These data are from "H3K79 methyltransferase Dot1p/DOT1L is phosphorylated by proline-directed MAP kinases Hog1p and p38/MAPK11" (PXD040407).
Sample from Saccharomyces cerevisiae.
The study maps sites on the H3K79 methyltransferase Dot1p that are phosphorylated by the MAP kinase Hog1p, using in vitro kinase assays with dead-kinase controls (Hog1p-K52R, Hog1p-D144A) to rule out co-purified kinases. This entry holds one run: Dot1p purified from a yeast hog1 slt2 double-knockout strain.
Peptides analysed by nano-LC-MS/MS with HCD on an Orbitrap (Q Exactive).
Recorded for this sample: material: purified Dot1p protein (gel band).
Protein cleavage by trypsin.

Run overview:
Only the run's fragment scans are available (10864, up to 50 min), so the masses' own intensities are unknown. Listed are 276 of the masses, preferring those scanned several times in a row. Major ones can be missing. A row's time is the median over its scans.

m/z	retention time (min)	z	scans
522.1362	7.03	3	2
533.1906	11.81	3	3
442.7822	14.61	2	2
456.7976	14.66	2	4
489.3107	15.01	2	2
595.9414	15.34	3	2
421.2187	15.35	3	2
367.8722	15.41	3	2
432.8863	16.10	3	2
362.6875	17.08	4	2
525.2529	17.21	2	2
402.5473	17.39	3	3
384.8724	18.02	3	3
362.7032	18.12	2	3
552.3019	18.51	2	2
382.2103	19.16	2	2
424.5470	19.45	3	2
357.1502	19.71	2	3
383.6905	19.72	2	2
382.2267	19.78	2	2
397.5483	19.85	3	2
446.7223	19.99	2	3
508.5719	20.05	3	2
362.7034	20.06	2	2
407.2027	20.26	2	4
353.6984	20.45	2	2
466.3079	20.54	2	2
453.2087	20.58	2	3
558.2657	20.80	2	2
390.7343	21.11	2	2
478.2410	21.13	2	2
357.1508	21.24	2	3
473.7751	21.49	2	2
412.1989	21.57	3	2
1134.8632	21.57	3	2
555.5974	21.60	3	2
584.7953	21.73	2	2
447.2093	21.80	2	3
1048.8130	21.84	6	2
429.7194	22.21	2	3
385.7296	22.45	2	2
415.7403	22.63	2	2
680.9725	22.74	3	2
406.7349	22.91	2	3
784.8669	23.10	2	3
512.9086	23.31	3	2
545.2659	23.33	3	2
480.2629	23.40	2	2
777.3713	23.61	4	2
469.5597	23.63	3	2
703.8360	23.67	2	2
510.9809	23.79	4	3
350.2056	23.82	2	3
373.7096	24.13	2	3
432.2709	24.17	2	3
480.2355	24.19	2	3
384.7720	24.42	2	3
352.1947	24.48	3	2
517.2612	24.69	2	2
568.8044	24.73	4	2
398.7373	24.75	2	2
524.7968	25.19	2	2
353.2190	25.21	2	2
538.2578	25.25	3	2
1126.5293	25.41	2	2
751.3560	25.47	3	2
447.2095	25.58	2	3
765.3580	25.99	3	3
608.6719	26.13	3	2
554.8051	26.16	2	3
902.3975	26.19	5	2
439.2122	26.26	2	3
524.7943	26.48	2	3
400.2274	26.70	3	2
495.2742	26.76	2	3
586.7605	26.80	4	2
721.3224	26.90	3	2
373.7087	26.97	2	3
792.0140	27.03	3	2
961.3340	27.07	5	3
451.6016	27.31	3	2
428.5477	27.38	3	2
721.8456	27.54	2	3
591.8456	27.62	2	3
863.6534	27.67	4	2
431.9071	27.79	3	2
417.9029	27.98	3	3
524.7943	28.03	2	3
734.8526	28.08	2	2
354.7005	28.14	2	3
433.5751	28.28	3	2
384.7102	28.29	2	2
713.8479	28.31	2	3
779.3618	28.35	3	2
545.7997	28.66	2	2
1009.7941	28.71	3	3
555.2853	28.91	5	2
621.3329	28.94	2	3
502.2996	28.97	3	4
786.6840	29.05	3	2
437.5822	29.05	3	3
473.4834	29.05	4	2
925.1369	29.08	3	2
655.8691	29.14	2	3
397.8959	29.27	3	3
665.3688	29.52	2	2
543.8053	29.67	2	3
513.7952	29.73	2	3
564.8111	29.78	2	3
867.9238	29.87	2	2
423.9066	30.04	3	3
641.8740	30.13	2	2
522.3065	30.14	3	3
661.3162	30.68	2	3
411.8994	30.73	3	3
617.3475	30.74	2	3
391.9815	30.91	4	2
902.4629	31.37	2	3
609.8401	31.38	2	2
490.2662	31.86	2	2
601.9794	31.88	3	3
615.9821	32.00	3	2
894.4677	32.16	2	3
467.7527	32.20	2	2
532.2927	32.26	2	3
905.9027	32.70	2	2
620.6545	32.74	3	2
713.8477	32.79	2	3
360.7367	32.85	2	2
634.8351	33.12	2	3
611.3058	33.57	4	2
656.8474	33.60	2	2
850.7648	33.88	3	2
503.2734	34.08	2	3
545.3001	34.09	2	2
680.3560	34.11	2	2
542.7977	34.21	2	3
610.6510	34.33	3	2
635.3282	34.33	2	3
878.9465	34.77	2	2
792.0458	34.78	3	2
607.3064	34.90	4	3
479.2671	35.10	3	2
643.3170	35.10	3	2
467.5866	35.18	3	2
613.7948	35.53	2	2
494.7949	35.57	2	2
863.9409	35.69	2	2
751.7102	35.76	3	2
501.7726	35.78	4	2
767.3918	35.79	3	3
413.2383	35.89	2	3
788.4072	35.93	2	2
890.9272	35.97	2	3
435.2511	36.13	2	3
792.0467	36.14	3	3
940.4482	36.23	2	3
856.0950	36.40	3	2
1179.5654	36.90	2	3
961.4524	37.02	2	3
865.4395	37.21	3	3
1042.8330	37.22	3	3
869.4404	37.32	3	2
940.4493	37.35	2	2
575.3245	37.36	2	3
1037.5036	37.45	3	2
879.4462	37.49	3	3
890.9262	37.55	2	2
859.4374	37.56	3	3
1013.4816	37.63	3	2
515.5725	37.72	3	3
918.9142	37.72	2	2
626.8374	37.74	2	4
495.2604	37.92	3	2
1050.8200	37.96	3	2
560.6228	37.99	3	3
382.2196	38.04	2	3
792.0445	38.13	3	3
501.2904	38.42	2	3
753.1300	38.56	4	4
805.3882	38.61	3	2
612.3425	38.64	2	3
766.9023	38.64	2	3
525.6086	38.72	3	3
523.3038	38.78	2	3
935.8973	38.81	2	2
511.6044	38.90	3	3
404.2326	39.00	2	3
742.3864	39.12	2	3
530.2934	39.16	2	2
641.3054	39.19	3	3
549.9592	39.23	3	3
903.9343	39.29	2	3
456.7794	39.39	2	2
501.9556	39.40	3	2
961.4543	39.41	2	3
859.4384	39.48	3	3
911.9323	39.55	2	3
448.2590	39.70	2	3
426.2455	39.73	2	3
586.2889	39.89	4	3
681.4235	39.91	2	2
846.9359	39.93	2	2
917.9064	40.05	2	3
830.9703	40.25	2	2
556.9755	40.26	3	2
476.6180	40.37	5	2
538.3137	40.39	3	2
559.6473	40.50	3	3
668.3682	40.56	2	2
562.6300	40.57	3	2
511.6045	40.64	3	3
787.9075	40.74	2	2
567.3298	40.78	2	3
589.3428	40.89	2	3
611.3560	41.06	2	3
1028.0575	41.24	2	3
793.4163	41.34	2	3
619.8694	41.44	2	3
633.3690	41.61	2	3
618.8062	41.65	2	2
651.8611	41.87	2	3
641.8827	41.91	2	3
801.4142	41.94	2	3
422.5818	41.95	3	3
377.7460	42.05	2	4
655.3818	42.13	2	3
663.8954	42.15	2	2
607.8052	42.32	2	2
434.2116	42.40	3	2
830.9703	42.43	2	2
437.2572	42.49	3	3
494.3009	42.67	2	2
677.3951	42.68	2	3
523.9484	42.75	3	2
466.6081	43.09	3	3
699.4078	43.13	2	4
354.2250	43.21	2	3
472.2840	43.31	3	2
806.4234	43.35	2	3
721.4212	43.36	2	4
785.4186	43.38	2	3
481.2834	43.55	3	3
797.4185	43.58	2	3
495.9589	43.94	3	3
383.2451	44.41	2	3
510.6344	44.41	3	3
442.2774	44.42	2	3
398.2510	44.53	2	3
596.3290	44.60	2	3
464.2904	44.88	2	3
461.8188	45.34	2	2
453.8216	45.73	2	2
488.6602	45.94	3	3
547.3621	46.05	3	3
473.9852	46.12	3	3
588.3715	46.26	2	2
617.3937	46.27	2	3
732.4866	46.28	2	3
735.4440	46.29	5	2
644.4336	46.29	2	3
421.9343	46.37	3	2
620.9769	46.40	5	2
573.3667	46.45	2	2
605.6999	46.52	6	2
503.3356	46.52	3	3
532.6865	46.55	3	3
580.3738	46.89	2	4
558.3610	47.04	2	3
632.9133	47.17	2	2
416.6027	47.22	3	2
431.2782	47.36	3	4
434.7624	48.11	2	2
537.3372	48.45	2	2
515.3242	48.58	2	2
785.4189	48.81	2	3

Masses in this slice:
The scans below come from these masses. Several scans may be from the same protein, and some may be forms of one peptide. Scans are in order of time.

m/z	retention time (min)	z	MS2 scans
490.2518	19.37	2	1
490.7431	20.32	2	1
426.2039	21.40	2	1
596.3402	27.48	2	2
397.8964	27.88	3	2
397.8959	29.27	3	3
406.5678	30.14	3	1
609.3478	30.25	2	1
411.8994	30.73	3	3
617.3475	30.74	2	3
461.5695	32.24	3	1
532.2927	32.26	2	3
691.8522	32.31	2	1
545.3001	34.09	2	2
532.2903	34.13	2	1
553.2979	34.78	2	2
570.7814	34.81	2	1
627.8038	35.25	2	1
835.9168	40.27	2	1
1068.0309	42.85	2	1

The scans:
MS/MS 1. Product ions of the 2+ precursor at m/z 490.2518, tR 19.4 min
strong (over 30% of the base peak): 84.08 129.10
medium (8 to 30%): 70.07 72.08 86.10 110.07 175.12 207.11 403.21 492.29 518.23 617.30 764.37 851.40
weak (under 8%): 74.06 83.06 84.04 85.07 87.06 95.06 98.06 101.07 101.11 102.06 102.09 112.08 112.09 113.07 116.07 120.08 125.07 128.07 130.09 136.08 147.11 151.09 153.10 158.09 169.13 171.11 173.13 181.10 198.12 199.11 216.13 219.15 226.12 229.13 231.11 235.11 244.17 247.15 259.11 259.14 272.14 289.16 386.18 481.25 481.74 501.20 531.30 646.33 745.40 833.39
Identified fragments: 175.12 is y1 | 289.16 is y2 | 403.21 is y3 | 518.23 is y4 | 617.30 is y5 | 764.37 is y6 | 851.40 is y7 | 216.13 is b2 | 158.09 is y1-NH3 | 272.14 is y2-NH3 | 386.18 is y3-NH3 | 501.20 is y4-NH3 | 833.39 is y7-H2O | 198.12 is b2-H2O | 199.11 is b2-NH3 | 101.11 is a1 | 481.25 is parent-H2O²⁺ | 481.74 is parent-NH3²⁺ | 72.08 is imm(V) | 84.08 is imm(K-NH3) | 87.06 is imm(N) | 112.09 is imm(R-NH3) | 120.08 is imm(F)
Ranking:
* KSFVDNNR: 0.99
From: Histone-lysine N-methyltransferase, H3 lysine-79 specific (DOT1, Q04089)

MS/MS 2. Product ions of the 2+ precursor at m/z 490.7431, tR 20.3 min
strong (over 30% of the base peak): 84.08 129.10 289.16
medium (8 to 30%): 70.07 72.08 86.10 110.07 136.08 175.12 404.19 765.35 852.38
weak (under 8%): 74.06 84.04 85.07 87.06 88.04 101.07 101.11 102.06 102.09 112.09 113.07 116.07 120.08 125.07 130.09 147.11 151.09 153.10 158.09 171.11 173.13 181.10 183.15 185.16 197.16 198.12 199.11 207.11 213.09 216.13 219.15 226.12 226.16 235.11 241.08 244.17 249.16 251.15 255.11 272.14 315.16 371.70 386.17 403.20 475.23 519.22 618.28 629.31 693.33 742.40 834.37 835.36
Relative to scan 1, this peptide measures about 0.98 Da heavier. The peaks in common include that scan's b2, y1 and y2. Moved by the same mass: that scan's y3 to 404.19, y4 to 519.22, y5 to 618.28, y6 to 765.35, y7 to 852.38.
Identified fragments: 175.12 is y1 | 289.16 is y2 | 404.19 is y3 | 519.22 is y4 | 618.28 is y5 | 765.35 is y6 | 852.38 is y7 | 216.13 is b2 | 158.09 is y1-NH3 | 272.14 is y2-NH3 | 834.37 is y7-H2O | 835.36 is y7-NH3 | 198.12 is b2-H2O | 199.11 is b2-NH3 | 101.11 is a1 | 72.08 is imm(V) | 84.08 is imm(K-NH3) | 87.06 is imm(N) | 88.04 is imm(D) | 112.09 is imm(R-NH3) | 120.08 is imm(F)
Ranking:
* KSFVDN(+0.98)NR: 0.99
From: Histone-lysine N-methyltransferase, H3 lysine-79 specific (DOT1, Q04089)

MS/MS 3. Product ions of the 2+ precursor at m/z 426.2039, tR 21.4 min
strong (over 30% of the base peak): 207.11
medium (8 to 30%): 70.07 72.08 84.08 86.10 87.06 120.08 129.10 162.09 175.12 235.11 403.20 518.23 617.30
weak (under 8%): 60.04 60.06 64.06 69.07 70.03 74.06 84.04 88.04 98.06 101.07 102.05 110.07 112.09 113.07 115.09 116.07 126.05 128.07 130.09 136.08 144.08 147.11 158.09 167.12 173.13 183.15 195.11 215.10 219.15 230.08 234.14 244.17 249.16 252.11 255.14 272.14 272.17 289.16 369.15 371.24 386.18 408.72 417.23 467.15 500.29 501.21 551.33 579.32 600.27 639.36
Against scan 1, this peptide measures about 128.10 Da lighter. Recurring here: that scan's y1, y2, y3, y4 and y5.
Identified fragments: 175.12 is y1 | 289.16 is y2 | 403.20 is y3 | 518.23 is y4 | 617.30 is y5 | 235.11 is b2 | 158.09 is y1-NH3 | 272.14 is y2-NH3 | 386.18 is y3-NH3 | 501.21 is y4-NH3 | 600.27 is y5-NH3 | 60.04 is a1 | 207.11 is a2 | 215.10 is VD internal | 230.08 is DN internal | 72.08 is imm(V) | 87.06 is imm(N) | 88.04 is imm(D) | 112.09 is imm(R-NH3) | 120.08 is imm(F)
Ranking:
* SFVDNNR: 0.99
From: Histone-lysine N-methyltransferase, H3 lysine-79 specific (DOT1, Q04089)

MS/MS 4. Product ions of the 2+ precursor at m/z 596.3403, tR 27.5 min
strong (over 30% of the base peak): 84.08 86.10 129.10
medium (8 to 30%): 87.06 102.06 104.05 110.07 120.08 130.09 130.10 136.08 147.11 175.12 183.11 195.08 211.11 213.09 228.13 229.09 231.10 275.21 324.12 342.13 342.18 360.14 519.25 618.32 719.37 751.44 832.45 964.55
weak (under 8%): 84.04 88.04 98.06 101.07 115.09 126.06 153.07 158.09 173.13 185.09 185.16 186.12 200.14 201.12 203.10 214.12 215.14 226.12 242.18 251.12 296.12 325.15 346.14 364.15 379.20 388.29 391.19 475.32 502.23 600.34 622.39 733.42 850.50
Identified fragments: 147.11 is y1 | 275.21 is y2 | 388.29 is y3 | 475.32 is y4 | 622.39 is y5 | 751.44 is y6 | 850.50 is y7 | 964.55 is y8 | 228.13 is b2 | 342.18 is b3 | 129.10 is y1-H2O | 130.09 is y1-NH3 | 733.42 is y6-H2O | 211.11 is b2-NH3 | 325.15 is b3-NH3 | 200.14 is a2 | 346.14 is EFS-H2O internal | 364.15 is EFS internal | 84.04 is imm(E-H2O) | 84.08 is imm(K-NH3) | 86.10 is imm(L/I) | 87.06 is imm(N) | 102.06 is imm(E) | 120.08 is imm(F)
Ranking:
* LNNVEFSLKK: 0.99
From: Histone-lysine N-methyltransferase, H3 lysine-79 specific (DOT1, Q04089)

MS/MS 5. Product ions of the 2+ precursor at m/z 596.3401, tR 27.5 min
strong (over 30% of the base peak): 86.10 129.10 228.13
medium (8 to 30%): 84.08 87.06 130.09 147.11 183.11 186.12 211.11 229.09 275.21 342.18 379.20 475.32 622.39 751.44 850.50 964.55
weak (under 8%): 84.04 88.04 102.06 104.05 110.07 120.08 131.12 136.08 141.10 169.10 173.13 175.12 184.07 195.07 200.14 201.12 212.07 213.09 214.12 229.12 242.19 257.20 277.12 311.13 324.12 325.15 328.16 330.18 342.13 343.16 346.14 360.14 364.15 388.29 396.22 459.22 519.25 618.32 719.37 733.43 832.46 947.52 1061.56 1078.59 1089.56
The same precursor as scan 4 and at about the same time. The peaks in common include scan 4's y1, y2, y3, y4, y5, y6, y7 and y8.
Identified fragments: 147.11 is y1 | 275.21 is y2 | 388.29 is y3 | 475.32 is y4 | 622.39 is y5 | 751.44 is y6 | 850.50 is y7 | 964.55 is y8 | 1078.59 is y9 | 228.13 is b2 | 342.18 is b3 | 129.10 is y1-H2O | 130.09 is y1-NH3 | 257.20 is y2-H2O | 733.43 is y6-H2O | 947.52 is y8-NH3 | 1061.56 is y9-NH3 | 211.11 is b2-NH3 | 325.15 is b3-NH3 | 200.14 is a2 | 173.13 is SL-CO internal | 183.11 is SL-H2O internal | 186.12 is NV-CO internal | 201.12 is SL internal | 214.12 is NV internal | 229.09 is NN internal | 229.12 is VE internal | 242.19 is LK internal | 277.12 is EF internal | 328.16 is NNV internal | 346.14 is EFS-H2O internal | 364.15 is EFS internal | 84.04 is imm(E-H2O) | 84.08 is imm(K-NH3) | 86.10 is imm(L/I) | 87.06 is imm(N) | 102.06 is imm(E) | 120.08 is imm(F)
Ranking:
* LNNVEFSLKK: 0.99
From: Histone-lysine N-methyltransferase, H3 lysine-79 specific (DOT1, Q04089)

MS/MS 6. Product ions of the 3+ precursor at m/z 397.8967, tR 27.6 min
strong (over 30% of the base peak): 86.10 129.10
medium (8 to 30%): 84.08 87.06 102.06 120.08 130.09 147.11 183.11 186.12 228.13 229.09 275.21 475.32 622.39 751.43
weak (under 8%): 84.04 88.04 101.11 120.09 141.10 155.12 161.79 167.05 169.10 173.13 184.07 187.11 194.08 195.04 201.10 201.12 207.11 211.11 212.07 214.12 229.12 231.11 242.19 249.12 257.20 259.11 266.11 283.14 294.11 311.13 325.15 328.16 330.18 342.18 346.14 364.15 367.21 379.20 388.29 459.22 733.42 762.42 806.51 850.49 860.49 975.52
The same neutral mass as scan 4, in a different charge state and at about the same time. The peaks in common include scan 4's b3, y1, y2, y3, y4, y5, y6 and y7.
Identified fragments: 147.11 is y1 | 275.21 is y2 | 388.29 is y3 | 475.32 is y4 | 622.39 is y5 | 751.43 is y6 | 850.49 is y7 | 228.13 is b2 | 342.18 is b3 | 129.10 is y1-H2O | 130.09 is y1-NH3 | 257.20 is y2-H2O | 733.42 is y6-H2O | 367.21 is y6-H2O²⁺ | 211.11 is b2-NH3 | 325.15 is b3-NH3 | 173.13 is SL-CO internal | 183.11 is SL-H2O internal | 186.12 is NV-CO internal | 201.10 is NN-CO internal | 201.12 is SL internal | 214.12 is NV internal | 229.09 is NN internal | 229.12 is VE internal | 242.19 is LK internal | 328.16 is NNV internal | 84.04 is imm(E-H2O) | 84.08 is imm(K-NH3) | 86.10 is imm(L/I) | 87.06 is imm(N) | 101.11 is imm(K) | 102.06 is imm(E) | 120.08 is imm(F)
Ranking:
* LNNVEFSLKK: 0.99
From: Histone-lysine N-methyltransferase, H3 lysine-79 specific (DOT1, Q04089)

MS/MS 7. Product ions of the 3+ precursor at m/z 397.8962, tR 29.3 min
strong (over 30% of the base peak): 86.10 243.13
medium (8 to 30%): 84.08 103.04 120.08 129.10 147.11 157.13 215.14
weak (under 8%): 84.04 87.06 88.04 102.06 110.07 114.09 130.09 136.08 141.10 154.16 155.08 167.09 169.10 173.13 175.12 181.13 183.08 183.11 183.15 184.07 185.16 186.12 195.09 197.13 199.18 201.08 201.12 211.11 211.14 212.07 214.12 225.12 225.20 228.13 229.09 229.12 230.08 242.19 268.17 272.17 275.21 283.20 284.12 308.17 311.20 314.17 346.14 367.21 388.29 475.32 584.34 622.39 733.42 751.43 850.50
Same neutral mass as scan 4, at another charge, but 2 min later. The peaks in common include that scan's b2, y1, y2, y3, y4, y5, y6 and y7.
Identified fragments: 147.11 is y1 | 275.21 is y2 | 388.29 is y3 | 475.32 is y4 | 622.39 is y5 | 751.43 is y6 | 850.50 is y7 | 228.13 is b2 | 129.10 is y1-H2O | 130.09 is y1-NH3 | 733.42 is y6-H2O | 367.21 is y6-H2O²⁺ | 211.11 is b2-NH3 | 84.04 is imm(E-H2O) | 84.08 is imm(K-NH3) | 86.10 is imm(L/I) | 87.06 is imm(N) | 102.06 is imm(E) | 120.08 is imm(F)
Ranking:
* LNNVEFSLKK: 0.99
From: Histone-lysine N-methyltransferase, H3 lysine-79 specific (DOT1, Q04089)

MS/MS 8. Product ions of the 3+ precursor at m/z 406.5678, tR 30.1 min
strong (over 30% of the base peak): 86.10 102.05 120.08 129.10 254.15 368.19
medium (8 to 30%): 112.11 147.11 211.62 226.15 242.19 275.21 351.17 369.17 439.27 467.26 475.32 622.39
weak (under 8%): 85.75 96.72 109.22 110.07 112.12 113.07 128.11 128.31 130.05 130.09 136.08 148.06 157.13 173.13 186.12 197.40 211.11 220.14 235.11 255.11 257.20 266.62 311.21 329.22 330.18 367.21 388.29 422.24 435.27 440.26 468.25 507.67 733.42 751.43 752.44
Against scan 6, this peptide measures about 26.01 Da heavier. The peaks in common include scan 6's y1, y2, y3, y4, y5 and y6. Shifted by that mass: that scan's b2 to 254.15, b3 to 368.19.
Identified fragments: 147.11 is y1 | 275.21 is y2 | 388.29 is y3 | 475.32 is y4 | 622.39 is y5 | 751.43 is y6 | 254.15 is b2 | 368.19 is b3 | 467.26 is b4 | 129.10 is y1-H2O | 130.09 is y1-NH3 | 257.20 is y2-H2O | 733.42 is y6-H2O | 367.21 is y6-H2O²⁺ | 351.17 is b3-NH3 | 112.11 is a1 | 226.15 is a2 | 439.27 is a4 | 235.11 is FS internal | 242.19 is LK internal | 311.21 is SLK-H2O internal | 329.22 is SLK internal | 86.10 is imm(L/I) | 102.05 is imm(E) | 120.08 is imm(F)
Ranking:
* (+26.02)-LNNVEFSLKK: 0.85
* another sequence or form: 0.15
From: Histone-lysine N-methyltransferase, H3 lysine-79 specific (DOT1, Q04089)

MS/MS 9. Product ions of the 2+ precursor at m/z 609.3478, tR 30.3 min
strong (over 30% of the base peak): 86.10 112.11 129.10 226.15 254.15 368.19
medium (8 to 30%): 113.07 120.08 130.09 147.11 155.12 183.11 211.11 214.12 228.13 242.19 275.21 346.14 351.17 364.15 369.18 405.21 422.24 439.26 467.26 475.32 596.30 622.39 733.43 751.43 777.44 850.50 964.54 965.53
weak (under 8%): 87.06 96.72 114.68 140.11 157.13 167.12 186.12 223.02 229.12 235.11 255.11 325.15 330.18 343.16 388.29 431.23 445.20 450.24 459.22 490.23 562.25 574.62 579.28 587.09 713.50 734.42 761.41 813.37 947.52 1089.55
Same neutral mass as scan 8, at another charge and at about the same time. The peaks in common include scan 8's b3, b4, y1, y2, y3, y4, y5 and y6.
Identified fragments: 147.11 is y1 | 275.21 is y2 | 388.29 is y3 | 475.32 is y4 | 622.39 is y5 | 751.43 is y6 | 850.50 is y7 | 964.54 is y8 | 140.11 is b1 | 254.15 is b2 | 368.19 is b3 | 467.26 is b4 | 596.30 is b5 | 129.10 is y1-H2O | 130.09 is y1-NH3 | 733.43 is y6-H2O | 947.52 is y8-NH3 | 351.17 is b3-NH3 | 450.24 is b4-NH3 | 579.28 is b5-NH3 | 813.37 is b7-NH3 | 112.11 is a1 | 226.15 is a2 | 439.26 is a4 | 186.12 is NV-CO internal | 211.11 is VE-H2O internal | 214.12 is NV internal | 229.12 is VE internal | 235.11 is FS internal | 242.19 is LK internal | 325.15 is NVE-H2O internal | 343.16 is NVE internal | 346.14 is EFS-H2O internal | 364.15 is EFS internal | 490.23 is NVEF internal | 86.10 is imm(L/I) | 87.06 is imm(N) | 120.08 is imm(F)
Ranking:
* (+26.02)-LNNVEFSLKK: 0.85
* another sequence or form: 0.15
From: Histone-lysine N-methyltransferase, H3 lysine-79 specific (DOT1, Q04089)

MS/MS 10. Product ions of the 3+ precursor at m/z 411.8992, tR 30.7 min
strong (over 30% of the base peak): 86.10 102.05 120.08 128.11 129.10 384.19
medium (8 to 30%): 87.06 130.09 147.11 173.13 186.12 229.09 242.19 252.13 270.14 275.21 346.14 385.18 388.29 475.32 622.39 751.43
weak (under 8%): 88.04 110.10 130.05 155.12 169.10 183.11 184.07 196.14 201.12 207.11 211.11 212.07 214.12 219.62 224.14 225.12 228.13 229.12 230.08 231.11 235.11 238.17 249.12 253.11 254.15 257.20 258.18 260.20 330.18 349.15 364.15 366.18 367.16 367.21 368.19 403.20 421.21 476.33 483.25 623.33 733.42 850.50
Compared with scan 6, the neutral mass is about 42.01 Da heavier. The peaks in common include scan 6's y1, y2, y3, y4, y5, y6 and y7. Shifted by that mass: that scan's b2 to 270.14, b3 to 384.19.
Identified fragments: 147.11 is y1 | 275.21 is y2 | 388.29 is y3 | 475.32 is y4 | 238.17 is y4²⁺ | 622.39 is y5 | 751.43 is y6 | 850.50 is y7 | 270.14 is b2 | 384.19 is b3 | 483.25 is b4 | 129.10 is y1-H2O | 130.09 is y1-NH3 | 257.20 is y2-H2O | 258.18 is y2-NH3 | 733.42 is y6-H2O | 367.21 is y6-H2O²⁺ | 252.13 is b2-H2O | 253.11 is b2-NH3 | 366.18 is b3-H2O | 367.16 is b3-NH3 | 128.11 is a1 | 173.13 is SL-CO internal | 183.11 is SL-H2O internal | 186.12 is NV-CO internal | 201.12 is SL internal | 207.11 is FS-CO internal | 211.11 is VE-H2O internal | 214.12 is NV internal | 229.09 is NN internal | 229.12 is VE internal | 235.11 is FS internal | 242.19 is LK internal | 346.14 is EFS-H2O internal | 364.15 is EFS internal | 86.10 is imm(L/I) | 87.06 is imm(N) | 102.05 is imm(E) | 120.08 is imm(F)
Ranking:
* (+42.01)-LNNVEFSLKK: 0.70
* another sequence or form: 0.30
From: Histone-lysine N-methyltransferase, H3 lysine-79 specific (DOT1, Q04089), if the peptide is right

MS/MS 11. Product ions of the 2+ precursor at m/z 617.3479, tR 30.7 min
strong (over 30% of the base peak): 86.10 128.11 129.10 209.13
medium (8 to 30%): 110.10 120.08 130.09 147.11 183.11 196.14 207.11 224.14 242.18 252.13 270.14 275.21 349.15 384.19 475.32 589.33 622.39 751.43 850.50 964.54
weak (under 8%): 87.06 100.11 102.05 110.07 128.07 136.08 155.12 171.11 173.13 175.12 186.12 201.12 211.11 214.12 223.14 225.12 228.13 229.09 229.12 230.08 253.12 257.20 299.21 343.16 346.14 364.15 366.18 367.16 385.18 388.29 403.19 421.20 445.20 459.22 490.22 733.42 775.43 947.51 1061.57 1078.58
Relative to scan 6, the neutral mass is about 42.01 Da heavier. The peaks in common include scan 6's y1, y2, y3, y4, y5, y6 and y7. Shifted by that mass: scan 6's b2 to 270.14, b3 to 384.19.
Identified fragments: 147.11 is y1 | 275.21 is y2 | 388.29 is y3 | 475.32 is y4 | 622.39 is y5 | 751.43 is y6 | 850.50 is y7 | 964.54 is y8 | 1078.58 is y9 | 270.14 is b2 | 384.19 is b3 | 129.10 is y1-H2O | 130.09 is y1-NH3 | 257.20 is y2-H2O | 733.42 is y6-H2O | 947.51 is y8-NH3 | 252.13 is b2-H2O | 253.12 is b2-NH3 | 366.18 is b3-H2O | 367.16 is b3-NH3 | 128.11 is a1 | 173.13 is SL-CO internal | 183.11 is SL-H2O internal | 186.12 is NV-CO internal | 201.12 is SL internal | 211.11 is VE-H2O internal | 214.12 is NV internal | 229.09 is NN internal | 229.12 is VE internal | 242.18 is LK internal | 343.16 is NVE internal | 346.14 is EFS-H2O internal | 364.15 is EFS internal | 490.22 is NVEF internal | 86.10 is imm(L/I) | 87.06 is imm(N) | 102.05 is imm(E) | 120.08 is imm(F)
Ranking:
* (+42.01)-LNNVEFSLKK: 0.75
* another sequence or form: 0.25
From: Histone-lysine N-methyltransferase, H3 lysine-79 specific (DOT1, Q04089), if the peptide is right

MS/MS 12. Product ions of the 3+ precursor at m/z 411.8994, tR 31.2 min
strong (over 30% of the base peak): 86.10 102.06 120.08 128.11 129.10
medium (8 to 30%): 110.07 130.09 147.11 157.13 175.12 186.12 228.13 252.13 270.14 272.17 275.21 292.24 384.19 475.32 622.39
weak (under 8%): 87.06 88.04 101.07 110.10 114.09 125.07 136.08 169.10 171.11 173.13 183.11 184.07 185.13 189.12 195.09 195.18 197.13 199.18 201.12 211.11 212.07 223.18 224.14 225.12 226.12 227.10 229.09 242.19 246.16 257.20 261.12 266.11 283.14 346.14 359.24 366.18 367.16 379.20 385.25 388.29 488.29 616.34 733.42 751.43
Against scan 6, this peptide measures about 42.01 Da heavier. The peaks in common include that scan's y1, y2, y3, y4, y5 and y6. Shifted by that mass: scan 6's b2 to 270.14, b3 to 384.19.
Identified fragments: 147.11 is y1 | 275.21 is y2 | 388.29 is y3 | 475.32 is y4 | 622.39 is y5 | 751.43 is y6 | 270.14 is b2 | 384.19 is b3 | 129.10 is y1-H2O | 130.09 is y1-NH3 | 257.20 is y2-H2O | 733.42 is y6-H2O | 252.13 is b2-H2O | 366.18 is b3-H2O | 367.16 is b3-NH3 | 128.11 is a1 | 173.13 is SL-CO internal | 183.11 is SL-H2O internal | 201.12 is SL internal | 229.09 is NN internal | 242.19 is LK internal | 86.10 is imm(L/I) | 87.06 is imm(N) | 102.06 is imm(E) | 120.08 is imm(F)
Ranking:
* (+42.01)-LNNVEFSLKK: 0.60
* another sequence or form: 0.40
From: Histone-lysine N-methyltransferase, H3 lysine-79 specific (DOT1, Q04089), if the peptide is right

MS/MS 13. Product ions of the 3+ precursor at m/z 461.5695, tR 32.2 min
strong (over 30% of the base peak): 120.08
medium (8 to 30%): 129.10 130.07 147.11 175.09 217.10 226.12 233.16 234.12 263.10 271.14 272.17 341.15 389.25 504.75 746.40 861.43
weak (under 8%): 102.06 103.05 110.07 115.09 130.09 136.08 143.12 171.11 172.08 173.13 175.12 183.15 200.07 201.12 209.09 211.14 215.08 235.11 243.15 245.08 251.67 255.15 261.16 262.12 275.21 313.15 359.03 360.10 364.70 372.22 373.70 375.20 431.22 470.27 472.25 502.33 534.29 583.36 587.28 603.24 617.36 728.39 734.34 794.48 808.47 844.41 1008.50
Identified fragments: 147.11 is y1 | 275.21 is y2 | 389.25 is y3 | 502.33 is y4 | 251.67 is y4²⁺ | 617.36 is y5 | 746.40 is y6 | 373.70 is y6²⁺ | 861.43 is y7 | 431.22 is y7²⁺ | 1008.50 is y8 | 504.75 is y8²⁺ | 262.12 is b2 | 129.10 is y1-H2O | 130.09 is y1-NH3 | 372.22 is y3-NH3 | 728.39 is y6-H2O | 364.70 is y6-H2O²⁺ | 844.41 is y7-NH3 | 234.12 is a2 | 233.16 is FL-CO internal | 235.11 is FD-CO internal | 243.15 is NK internal | 245.08 is DE internal | 261.16 is FL internal | 263.10 is FD internal | 360.10 is DED internal | 102.06 is imm(E) | 120.08 is imm(F)
Ranking:
* NFLFDEDLNKK: 0.99
From: Histone-lysine N-methyltransferase, H3 lysine-79 specific (DOT1, Q04089)

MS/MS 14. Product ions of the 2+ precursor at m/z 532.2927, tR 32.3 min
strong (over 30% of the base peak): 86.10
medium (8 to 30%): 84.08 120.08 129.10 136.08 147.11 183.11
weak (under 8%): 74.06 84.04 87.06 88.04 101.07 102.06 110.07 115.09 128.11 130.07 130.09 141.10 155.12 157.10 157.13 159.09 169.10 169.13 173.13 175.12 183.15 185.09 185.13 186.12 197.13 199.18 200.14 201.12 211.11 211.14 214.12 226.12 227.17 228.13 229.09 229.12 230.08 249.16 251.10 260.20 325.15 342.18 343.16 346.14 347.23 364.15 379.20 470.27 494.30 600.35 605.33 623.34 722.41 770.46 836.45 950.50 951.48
Against scan 5, the neutral mass is about 128.09 Da lighter. Shared peaks include scan 5's b2, b3 and y1. Shifted by that mass: scan 5's y3 to 260.20 (y2 here), y4 to 347.23 (y3 here), y5 to 494.30 (y4 here), y6 to 623.34 (y5 here), y7 to 722.41 (y6 here).
Identified fragments: 147.11 is y1 | 260.20 is y2 | 347.23 is y3 | 494.30 is y4 | 623.34 is y5 | 722.41 is y6 | 836.45 is y7 | 950.50 is y8 | 228.13 is b2 | 342.18 is b3 | 129.10 is y1-H2O | 130.09 is y1-NH3 | 605.33 is y5-H2O | 211.11 is b2-NH3 | 325.15 is b3-NH3 | 200.14 is a2 | 173.13 is SL-CO internal | 183.11 is SL-H2O internal | 186.12 is NV-CO internal | 201.12 is SL internal | 214.12 is NV internal | 229.09 is NN internal | 229.12 is VE internal | 343.16 is NVE internal | 346.14 is EFS-H2O internal | 364.15 is EFS internal | 84.04 is imm(E-H2O) | 84.08 is imm(K-NH3) | 86.10 is imm(L/I) | 87.06 is imm(N) | 102.06 is imm(E) | 120.08 is imm(F)
Ranking:
* LNNVEFSLK: 0.99
From: Histone-lysine N-methyltransferase, H3 lysine-79 specific (DOT1, Q04089)

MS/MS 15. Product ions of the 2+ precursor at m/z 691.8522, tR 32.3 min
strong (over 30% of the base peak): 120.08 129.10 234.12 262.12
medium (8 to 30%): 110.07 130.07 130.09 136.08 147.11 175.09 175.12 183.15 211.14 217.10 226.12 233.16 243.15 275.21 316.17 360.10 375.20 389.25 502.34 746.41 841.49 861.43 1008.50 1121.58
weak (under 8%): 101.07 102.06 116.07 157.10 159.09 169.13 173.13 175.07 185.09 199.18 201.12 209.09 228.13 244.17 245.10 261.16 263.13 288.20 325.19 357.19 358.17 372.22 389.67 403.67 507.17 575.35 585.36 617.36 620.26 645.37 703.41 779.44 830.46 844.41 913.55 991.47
The same neutral mass as scan 13, in a different charge state and at about the same time. Shared peaks include scan 13's y1, y2, y3, y4, y5, y6, y7 and y8.
Identified fragments: 147.11 is y1 | 275.21 is y2 | 389.25 is y3 | 502.34 is y4 | 617.36 is y5 | 746.41 is y6 | 861.43 is y7 | 1008.50 is y8 | 1121.58 is y9 | 262.12 is b2 | 375.20 is b3 | 129.10 is y1-H2O | 130.09 is y1-NH3 | 372.22 is y3-NH3 | 844.41 is y7-NH3 | 991.47 is y8-NH3 | 357.19 is b3-H2O | 358.17 is b3-NH3 | 234.12 is a2 | 228.13 is LN internal | 233.16 is FL-CO internal | 243.15 is NK internal | 261.16 is FL internal | 360.10 is DED internal | 507.17 is FDED internal | 102.06 is imm(E) | 120.08 is imm(F)
Ranking:
* NFLFDEDLNKK: 0.99
From: Histone-lysine N-methyltransferase, H3 lysine-79 specific (DOT1, Q04089)

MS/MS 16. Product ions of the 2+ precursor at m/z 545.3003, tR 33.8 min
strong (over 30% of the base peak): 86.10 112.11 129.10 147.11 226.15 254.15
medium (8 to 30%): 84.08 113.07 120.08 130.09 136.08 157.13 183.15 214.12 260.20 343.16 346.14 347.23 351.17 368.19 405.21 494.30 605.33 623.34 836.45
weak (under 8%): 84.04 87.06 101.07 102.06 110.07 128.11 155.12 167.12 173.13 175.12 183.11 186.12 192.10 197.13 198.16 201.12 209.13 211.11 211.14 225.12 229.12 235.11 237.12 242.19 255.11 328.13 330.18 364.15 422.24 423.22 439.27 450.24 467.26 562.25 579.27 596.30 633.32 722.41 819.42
Compared with scan 14, the neutral mass is about 26.02 Da heavier. Shared peaks include scan 14's y1, y2, y3, y4, y5, y6 and y7. Shifted by that mass: that scan's b2 to 254.15, b3 to 368.19.
Identified fragments: 147.11 is y1 | 260.20 is y2 | 347.23 is y3 | 494.30 is y4 | 623.34 is y5 | 722.41 is y6 | 836.45 is y7 | 254.15 is b2 | 368.19 is b3 | 467.26 is b4 | 596.30 is b5 | 129.10 is y1-H2O | 130.09 is y1-NH3 | 242.19 is y2-H2O | 605.33 is y5-H2O | 819.42 is y7-NH3 | 237.12 is b2-NH3 | 351.17 is b3-NH3 | 450.24 is b4-NH3 | 579.27 is b5-NH3 | 112.11 is a1 | 226.15 is a2 | 439.27 is a4 | 173.13 is SL-CO internal | 183.11 is SL-H2O internal | 186.12 is NV-CO internal | 201.12 is SL internal | 211.11 is VE-H2O internal | 214.12 is NV internal | 229.12 is VE internal | 235.11 is FS internal | 343.16 is NVE internal | 346.14 is EFS-H2O internal | 364.15 is EFS internal | 84.04 is imm(E-H2O) | 84.08 is imm(K-NH3) | 86.10 is imm(L/I) | 87.06 is imm(N) | 102.06 is imm(E) | 120.08 is imm(F)
Ranking:
* (+26.02)-LNNVEFSLK: 0.80
* another sequence or form: 0.20
From: Histone-lysine N-methyltransferase, H3 lysine-79 specific (DOT1, Q04089), if the peptide is right

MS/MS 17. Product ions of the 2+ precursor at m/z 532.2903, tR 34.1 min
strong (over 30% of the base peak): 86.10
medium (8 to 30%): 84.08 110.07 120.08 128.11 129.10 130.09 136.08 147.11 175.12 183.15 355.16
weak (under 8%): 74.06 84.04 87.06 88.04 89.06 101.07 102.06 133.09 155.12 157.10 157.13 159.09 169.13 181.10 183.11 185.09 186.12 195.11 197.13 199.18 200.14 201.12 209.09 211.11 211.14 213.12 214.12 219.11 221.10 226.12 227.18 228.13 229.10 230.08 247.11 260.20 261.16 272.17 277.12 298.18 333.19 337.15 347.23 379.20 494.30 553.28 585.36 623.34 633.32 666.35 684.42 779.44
Same precursor as scan 14, but 2 min later. Recurring here: scan 14's b2, y1, y2, y3, y4 and y5.
Identified fragments: 147.11 is y1 | 260.20 is y2 | 347.23 is y3 | 494.30 is y4 | 623.34 is y5 | 228.13 is b2 | 129.10 is y1-H2O | 130.09 is y1-NH3 | 211.11 is b2-NH3 | 200.14 is a2 | 84.04 is imm(E-H2O) | 84.08 is imm(K-NH3) | 86.10 is imm(L/I) | 87.06 is imm(N) | 102.06 is imm(E) | 120.08 is imm(F)
Ranking:
* LNNVEFSLK: 0.99
From: Histone-lysine N-methyltransferase, H3 lysine-79 specific (DOT1, Q04089)

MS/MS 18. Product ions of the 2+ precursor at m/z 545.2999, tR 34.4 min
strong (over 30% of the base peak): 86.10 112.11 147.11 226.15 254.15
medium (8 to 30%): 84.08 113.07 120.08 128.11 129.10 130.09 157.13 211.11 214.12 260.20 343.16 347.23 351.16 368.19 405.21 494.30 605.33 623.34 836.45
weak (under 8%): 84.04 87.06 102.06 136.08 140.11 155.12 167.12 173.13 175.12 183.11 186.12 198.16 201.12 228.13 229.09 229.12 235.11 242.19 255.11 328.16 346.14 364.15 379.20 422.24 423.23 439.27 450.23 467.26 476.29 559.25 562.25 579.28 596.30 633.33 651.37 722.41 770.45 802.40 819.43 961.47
Relative to scan 14, this peptide measures about 26.01 Da heavier. The peaks in common include that scan's y1, y2, y3, y4, y5, y6 and y7. Shifted by that mass: that scan's b2 to 254.15, b3 to 368.19.
Identified fragments: 147.11 is y1 | 260.20 is y2 | 347.23 is y3 | 494.30 is y4 | 623.34 is y5 | 722.41 is y6 | 836.45 is y7 | 140.11 is b1 | 254.15 is b2 | 368.19 is b3 | 467.26 is b4 | 596.30 is b5 | 129.10 is y1-H2O | 130.09 is y1-NH3 | 242.19 is y2-H2O | 476.29 is y4-H2O | 605.33 is y5-H2O | 819.43 is y7-NH3 | 351.16 is b3-NH3 | 450.23 is b4-NH3 | 579.28 is b5-NH3 | 112.11 is a1 | 226.15 is a2 | 439.27 is a4 | 173.13 is SL-CO internal | 183.11 is SL-H2O internal | 186.12 is NV-CO internal | 201.12 is SL internal | 211.11 is VE-H2O internal | 214.12 is NV internal | 229.09 is NN internal | 229.12 is VE internal | 235.11 is FS internal | 328.16 is NNV internal | 343.16 is NVE internal | 346.14 is EFS-H2O internal | 364.15 is EFS internal | 84.04 is imm(E-H2O) | 84.08 is imm(K-NH3) | 86.10 is imm(L/I) | 87.06 is imm(N) | 102.06 is imm(E) | 120.08 is imm(F)
Ranking:
* (+26.02)-LNNVEFSLK: 0.85
* another sequence or form: 0.15
From: Histone-lysine N-methyltransferase, H3 lysine-79 specific (DOT1, Q04089)

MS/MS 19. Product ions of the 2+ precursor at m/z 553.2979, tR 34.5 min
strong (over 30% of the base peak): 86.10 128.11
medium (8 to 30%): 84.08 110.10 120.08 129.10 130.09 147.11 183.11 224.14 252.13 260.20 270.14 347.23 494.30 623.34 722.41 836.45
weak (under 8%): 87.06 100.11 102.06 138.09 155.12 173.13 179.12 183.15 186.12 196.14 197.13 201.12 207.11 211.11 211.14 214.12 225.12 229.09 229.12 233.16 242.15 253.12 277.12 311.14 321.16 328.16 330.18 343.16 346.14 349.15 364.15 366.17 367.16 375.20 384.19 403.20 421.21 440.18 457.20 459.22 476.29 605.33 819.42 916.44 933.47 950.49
Compared with scan 14, the neutral mass is about 42.01 Da heavier. Shared peaks include that scan's y1, y2, y3, y4, y5, y6, y7 and y8. Shifted by that mass: that scan's b2 to 270.14, b3 to 384.19.
Identified fragments: 147.11 is y1 | 260.20 is y2 | 347.23 is y3 | 494.30 is y4 | 623.34 is y5 | 722.41 is y6 | 836.45 is y7 | 950.49 is y8 | 270.14 is b2 | 384.19 is b3 | 129.10 is y1-H2O | 130.09 is y1-NH3 | 476.29 is y4-H2O | 605.33 is y5-H2O | 819.42 is y7-NH3 | 933.47 is y8-NH3 | 252.13 is b2-H2O | 253.12 is b2-NH3 | 366.17 is b3-H2O | 367.16 is b3-NH3 | 128.11 is a1 | 242.15 is a2 | 173.13 is SL-CO internal | 183.11 is SL-H2O internal | 186.12 is NV-CO internal | 201.12 is SL internal | 211.11 is VE-H2O internal | 214.12 is NV internal | 229.09 is NN internal | 229.12 is VE internal | 277.12 is EF internal | 328.16 is NNV internal | 343.16 is NVE internal | 346.14 is EFS-H2O internal | 364.15 is EFS internal | 457.20 is NNVE internal | 84.08 is imm(K-NH3) | 86.10 is imm(L/I) | 87.06 is imm(N) | 102.06 is imm(E) | 120.08 is imm(F)
Ranking:
* (+42.01)-LNNVEFSLK: 0.80
* another sequence or form: 0.20
From: Histone-lysine N-methyltransferase, H3 lysine-79 specific (DOT1, Q04089), if the peptide is right

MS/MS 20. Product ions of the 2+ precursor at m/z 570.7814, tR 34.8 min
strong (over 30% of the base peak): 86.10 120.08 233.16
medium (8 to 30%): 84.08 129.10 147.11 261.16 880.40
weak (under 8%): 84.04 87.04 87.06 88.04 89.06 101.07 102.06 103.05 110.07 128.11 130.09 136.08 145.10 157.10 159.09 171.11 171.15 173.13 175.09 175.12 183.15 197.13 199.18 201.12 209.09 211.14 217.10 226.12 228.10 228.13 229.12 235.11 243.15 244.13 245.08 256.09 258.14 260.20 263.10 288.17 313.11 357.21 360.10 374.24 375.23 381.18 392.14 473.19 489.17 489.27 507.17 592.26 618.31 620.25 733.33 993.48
Identified fragments: 147.11 is y1 | 374.24 is y3 | 489.27 is y4 | 618.31 is y5 | 733.33 is y6 | 993.48 is y8 | 261.16 is b2 | 880.40 is b7 | 129.10 is y1-H2O | 130.09 is y1-NH3 | 244.13 is y2-NH3 | 357.21 is y3-NH3 | 243.15 is b2-H2O | 233.16 is a2 | 201.12 is DL-CO internal | 228.13 is LN internal | 229.12 is DL internal | 235.11 is FD-CO internal | 245.08 is DE internal | 263.10 is FD internal | 360.10 is DED internal | 392.14 is FDE internal | 473.19 is DEDL internal | 507.17 is FDED internal | 84.04 is imm(E-H2O) | 84.08 is imm(K-NH3) | 86.10 is imm(L/I) | 87.06 is imm(N) | 88.04 is imm(D) | 102.06 is imm(E) | 120.08 is imm(F)
Ranking:
* FLFDEDLNK: 0.99
From: Histone-lysine N-methyltransferase, H3 lysine-79 specific (DOT1, Q04089)

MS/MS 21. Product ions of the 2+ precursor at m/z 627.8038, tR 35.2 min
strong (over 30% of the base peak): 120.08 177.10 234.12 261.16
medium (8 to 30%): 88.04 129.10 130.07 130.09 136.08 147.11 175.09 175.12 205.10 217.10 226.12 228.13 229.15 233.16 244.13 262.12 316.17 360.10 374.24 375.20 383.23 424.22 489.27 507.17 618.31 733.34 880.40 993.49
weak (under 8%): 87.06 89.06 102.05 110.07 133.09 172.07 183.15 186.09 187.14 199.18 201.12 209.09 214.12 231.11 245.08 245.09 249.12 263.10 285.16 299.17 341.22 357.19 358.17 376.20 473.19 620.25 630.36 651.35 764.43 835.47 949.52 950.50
Relative to scan 20, this peptide measures about 114.04 Da heavier. Recurring here: that scan's y1, y3, y4, y5, y6 and y8. Moved by the same mass: that scan's b2 to 375.20 (b3 here).
Identified fragments: 147.11 is y1 | 261.16 is y2 | 374.24 is y3 | 489.27 is y4 | 618.31 is y5 | 733.34 is y6 | 880.40 is y7 | 993.49 is y8 | 262.12 is b2 | 375.20 is b3 | 129.10 is y1-H2O | 130.09 is y1-NH3 | 244.13 is y2-NH3 | 245.09 is b2-NH3 | 357.19 is b3-H2O | 358.17 is b3-NH3 | 87.06 is a1 | 234.12 is a2 | 228.13 is LN internal | 245.08 is DE internal | 360.10 is DED internal | 473.19 is DEDL internal | 507.17 is FDED internal | 88.04 is imm(D) | 102.05 is imm(E) | 120.08 is imm(F)
Ranking:
* NFLFDEDLNK: 0.99
From: Histone-lysine N-methyltransferase, H3 lysine-79 specific (DOT1, Q04089)

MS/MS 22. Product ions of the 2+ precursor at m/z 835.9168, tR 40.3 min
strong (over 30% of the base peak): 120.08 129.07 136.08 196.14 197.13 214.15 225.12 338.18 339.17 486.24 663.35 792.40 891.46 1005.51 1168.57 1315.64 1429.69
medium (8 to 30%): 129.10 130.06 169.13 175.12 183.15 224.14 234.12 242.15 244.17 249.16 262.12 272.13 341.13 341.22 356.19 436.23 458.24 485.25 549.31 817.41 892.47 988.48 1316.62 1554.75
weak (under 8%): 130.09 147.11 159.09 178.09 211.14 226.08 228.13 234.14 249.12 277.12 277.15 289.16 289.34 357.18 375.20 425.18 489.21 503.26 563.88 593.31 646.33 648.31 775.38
Identified fragments: 175.12 is y1 | 289.16 is y2 | 436.23 is y3 | 549.31 is y4 | 663.35 is y5 | 792.40 is y6 | 1005.51 is y8 | 1168.57 is y9 | 1315.64 is y10 | 1429.69 is y11 | 242.15 is b2 | 356.19 is b3 | 503.26 is b4 | 272.13 is y2-NH3 | 646.33 is y5-NH3 | 775.38 is y6-NH3 | 988.48 is y8-NH3 | 224.14 is b2-H2O | 225.12 is b2-NH3 | 338.18 is b3-H2O | 339.17 is b3-NH3 | 485.25 is b4-H2O | 486.24 is b4-NH3 | 648.31 is b5-H2O | 214.15 is a2 | 228.13 is IN internal | 234.12 is NF-CO internal | 262.12 is NF internal | 357.18 is ENI internal | 375.20 is INF internal | 120.08 is imm(F) | 136.08 is imm(Y)
Ranking:
* QINFYNVENIFNR: 0.99
From: Histone-lysine N-methyltransferase, H3 lysine-79 specific (DOT1, Q04089)

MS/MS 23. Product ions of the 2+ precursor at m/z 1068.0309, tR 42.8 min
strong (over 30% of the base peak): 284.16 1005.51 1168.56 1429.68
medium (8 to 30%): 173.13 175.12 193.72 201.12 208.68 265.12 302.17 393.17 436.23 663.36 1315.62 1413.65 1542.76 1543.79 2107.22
Compared with scan 22, the neutral mass is about 464.23 Da heavier. Recurring here: that scan's y1, y3, y5, y8, y9, y10 and y11.
Identified fragments: 175.12 is y1 | 436.23 is y3 | 663.36 is y5 | 1005.51 is y8 | 1168.56 is y9 | 1315.62 is y10 | 1429.68 is y11 | 1542.76 is y12 | 201.12 is b2 | 302.17 is b3 | 284.16 is b3-H2O | 173.13 is a2 | 265.12 is TY internal | 393.17 is TYQ internal
Ranking:
* SLTYQINFYNVENIFNR: 0.99
From: Histone-lysine N-methyltransferase, H3 lysine-79 specific (DOT1, Q04089)

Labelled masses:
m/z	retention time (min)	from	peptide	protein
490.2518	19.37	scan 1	KSFVDNNR	DOT1
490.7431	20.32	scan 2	KSFVDN(+0.98)NR	DOT1
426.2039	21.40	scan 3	SFVDNNR	DOT1
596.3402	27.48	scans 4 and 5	LNNVEFSLKK	DOT1
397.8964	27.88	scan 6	LNNVEFSLKK	DOT1
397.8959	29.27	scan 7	LNNVEFSLKK	DOT1
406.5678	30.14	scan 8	(+26.02)-LNNVEFSLKK	DOT1
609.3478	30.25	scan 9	(+26.02)-LNNVEFSLKK	DOT1
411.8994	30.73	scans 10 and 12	(+42.01)-LNNVEFSLKK (uncertain)	DOT1, if the peptide is right
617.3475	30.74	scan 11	(+42.01)-LNNVEFSLKK (uncertain)	DOT1, if the peptide is right
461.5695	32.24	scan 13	NFLFDEDLNKK	DOT1
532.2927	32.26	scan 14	LNNVEFSLK	DOT1
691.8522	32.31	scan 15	NFLFDEDLNKK	DOT1
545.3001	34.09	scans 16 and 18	(+26.02)-LNNVEFSLK	DOT1
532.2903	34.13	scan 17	LNNVEFSLK	DOT1
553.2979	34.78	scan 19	(+42.01)-LNNVEFSLK (uncertain)	DOT1, if the peptide is right
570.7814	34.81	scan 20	FLFDEDLNK	DOT1
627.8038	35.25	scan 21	NFLFDEDLNK	DOT1
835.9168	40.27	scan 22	QINFYNVENIFNR	DOT1
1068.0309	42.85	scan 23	SLTYQINFYNVENIFNR	DOT1

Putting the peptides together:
- Scans 1, 2, 3, 4, 5, 6, 7, 8, 9, 13, 14, 15, 17, 18, 20, 21, 22 and 23: 9 peptides of Histone-lysine N-methyltransferase, H3 lysine-79 specific (DOT1, Q04089). These scans cover residues 449-465, 480-490 and 512-528 of its 582 residues. Scans 10, 11, 12, 16 and 19 may belong here too.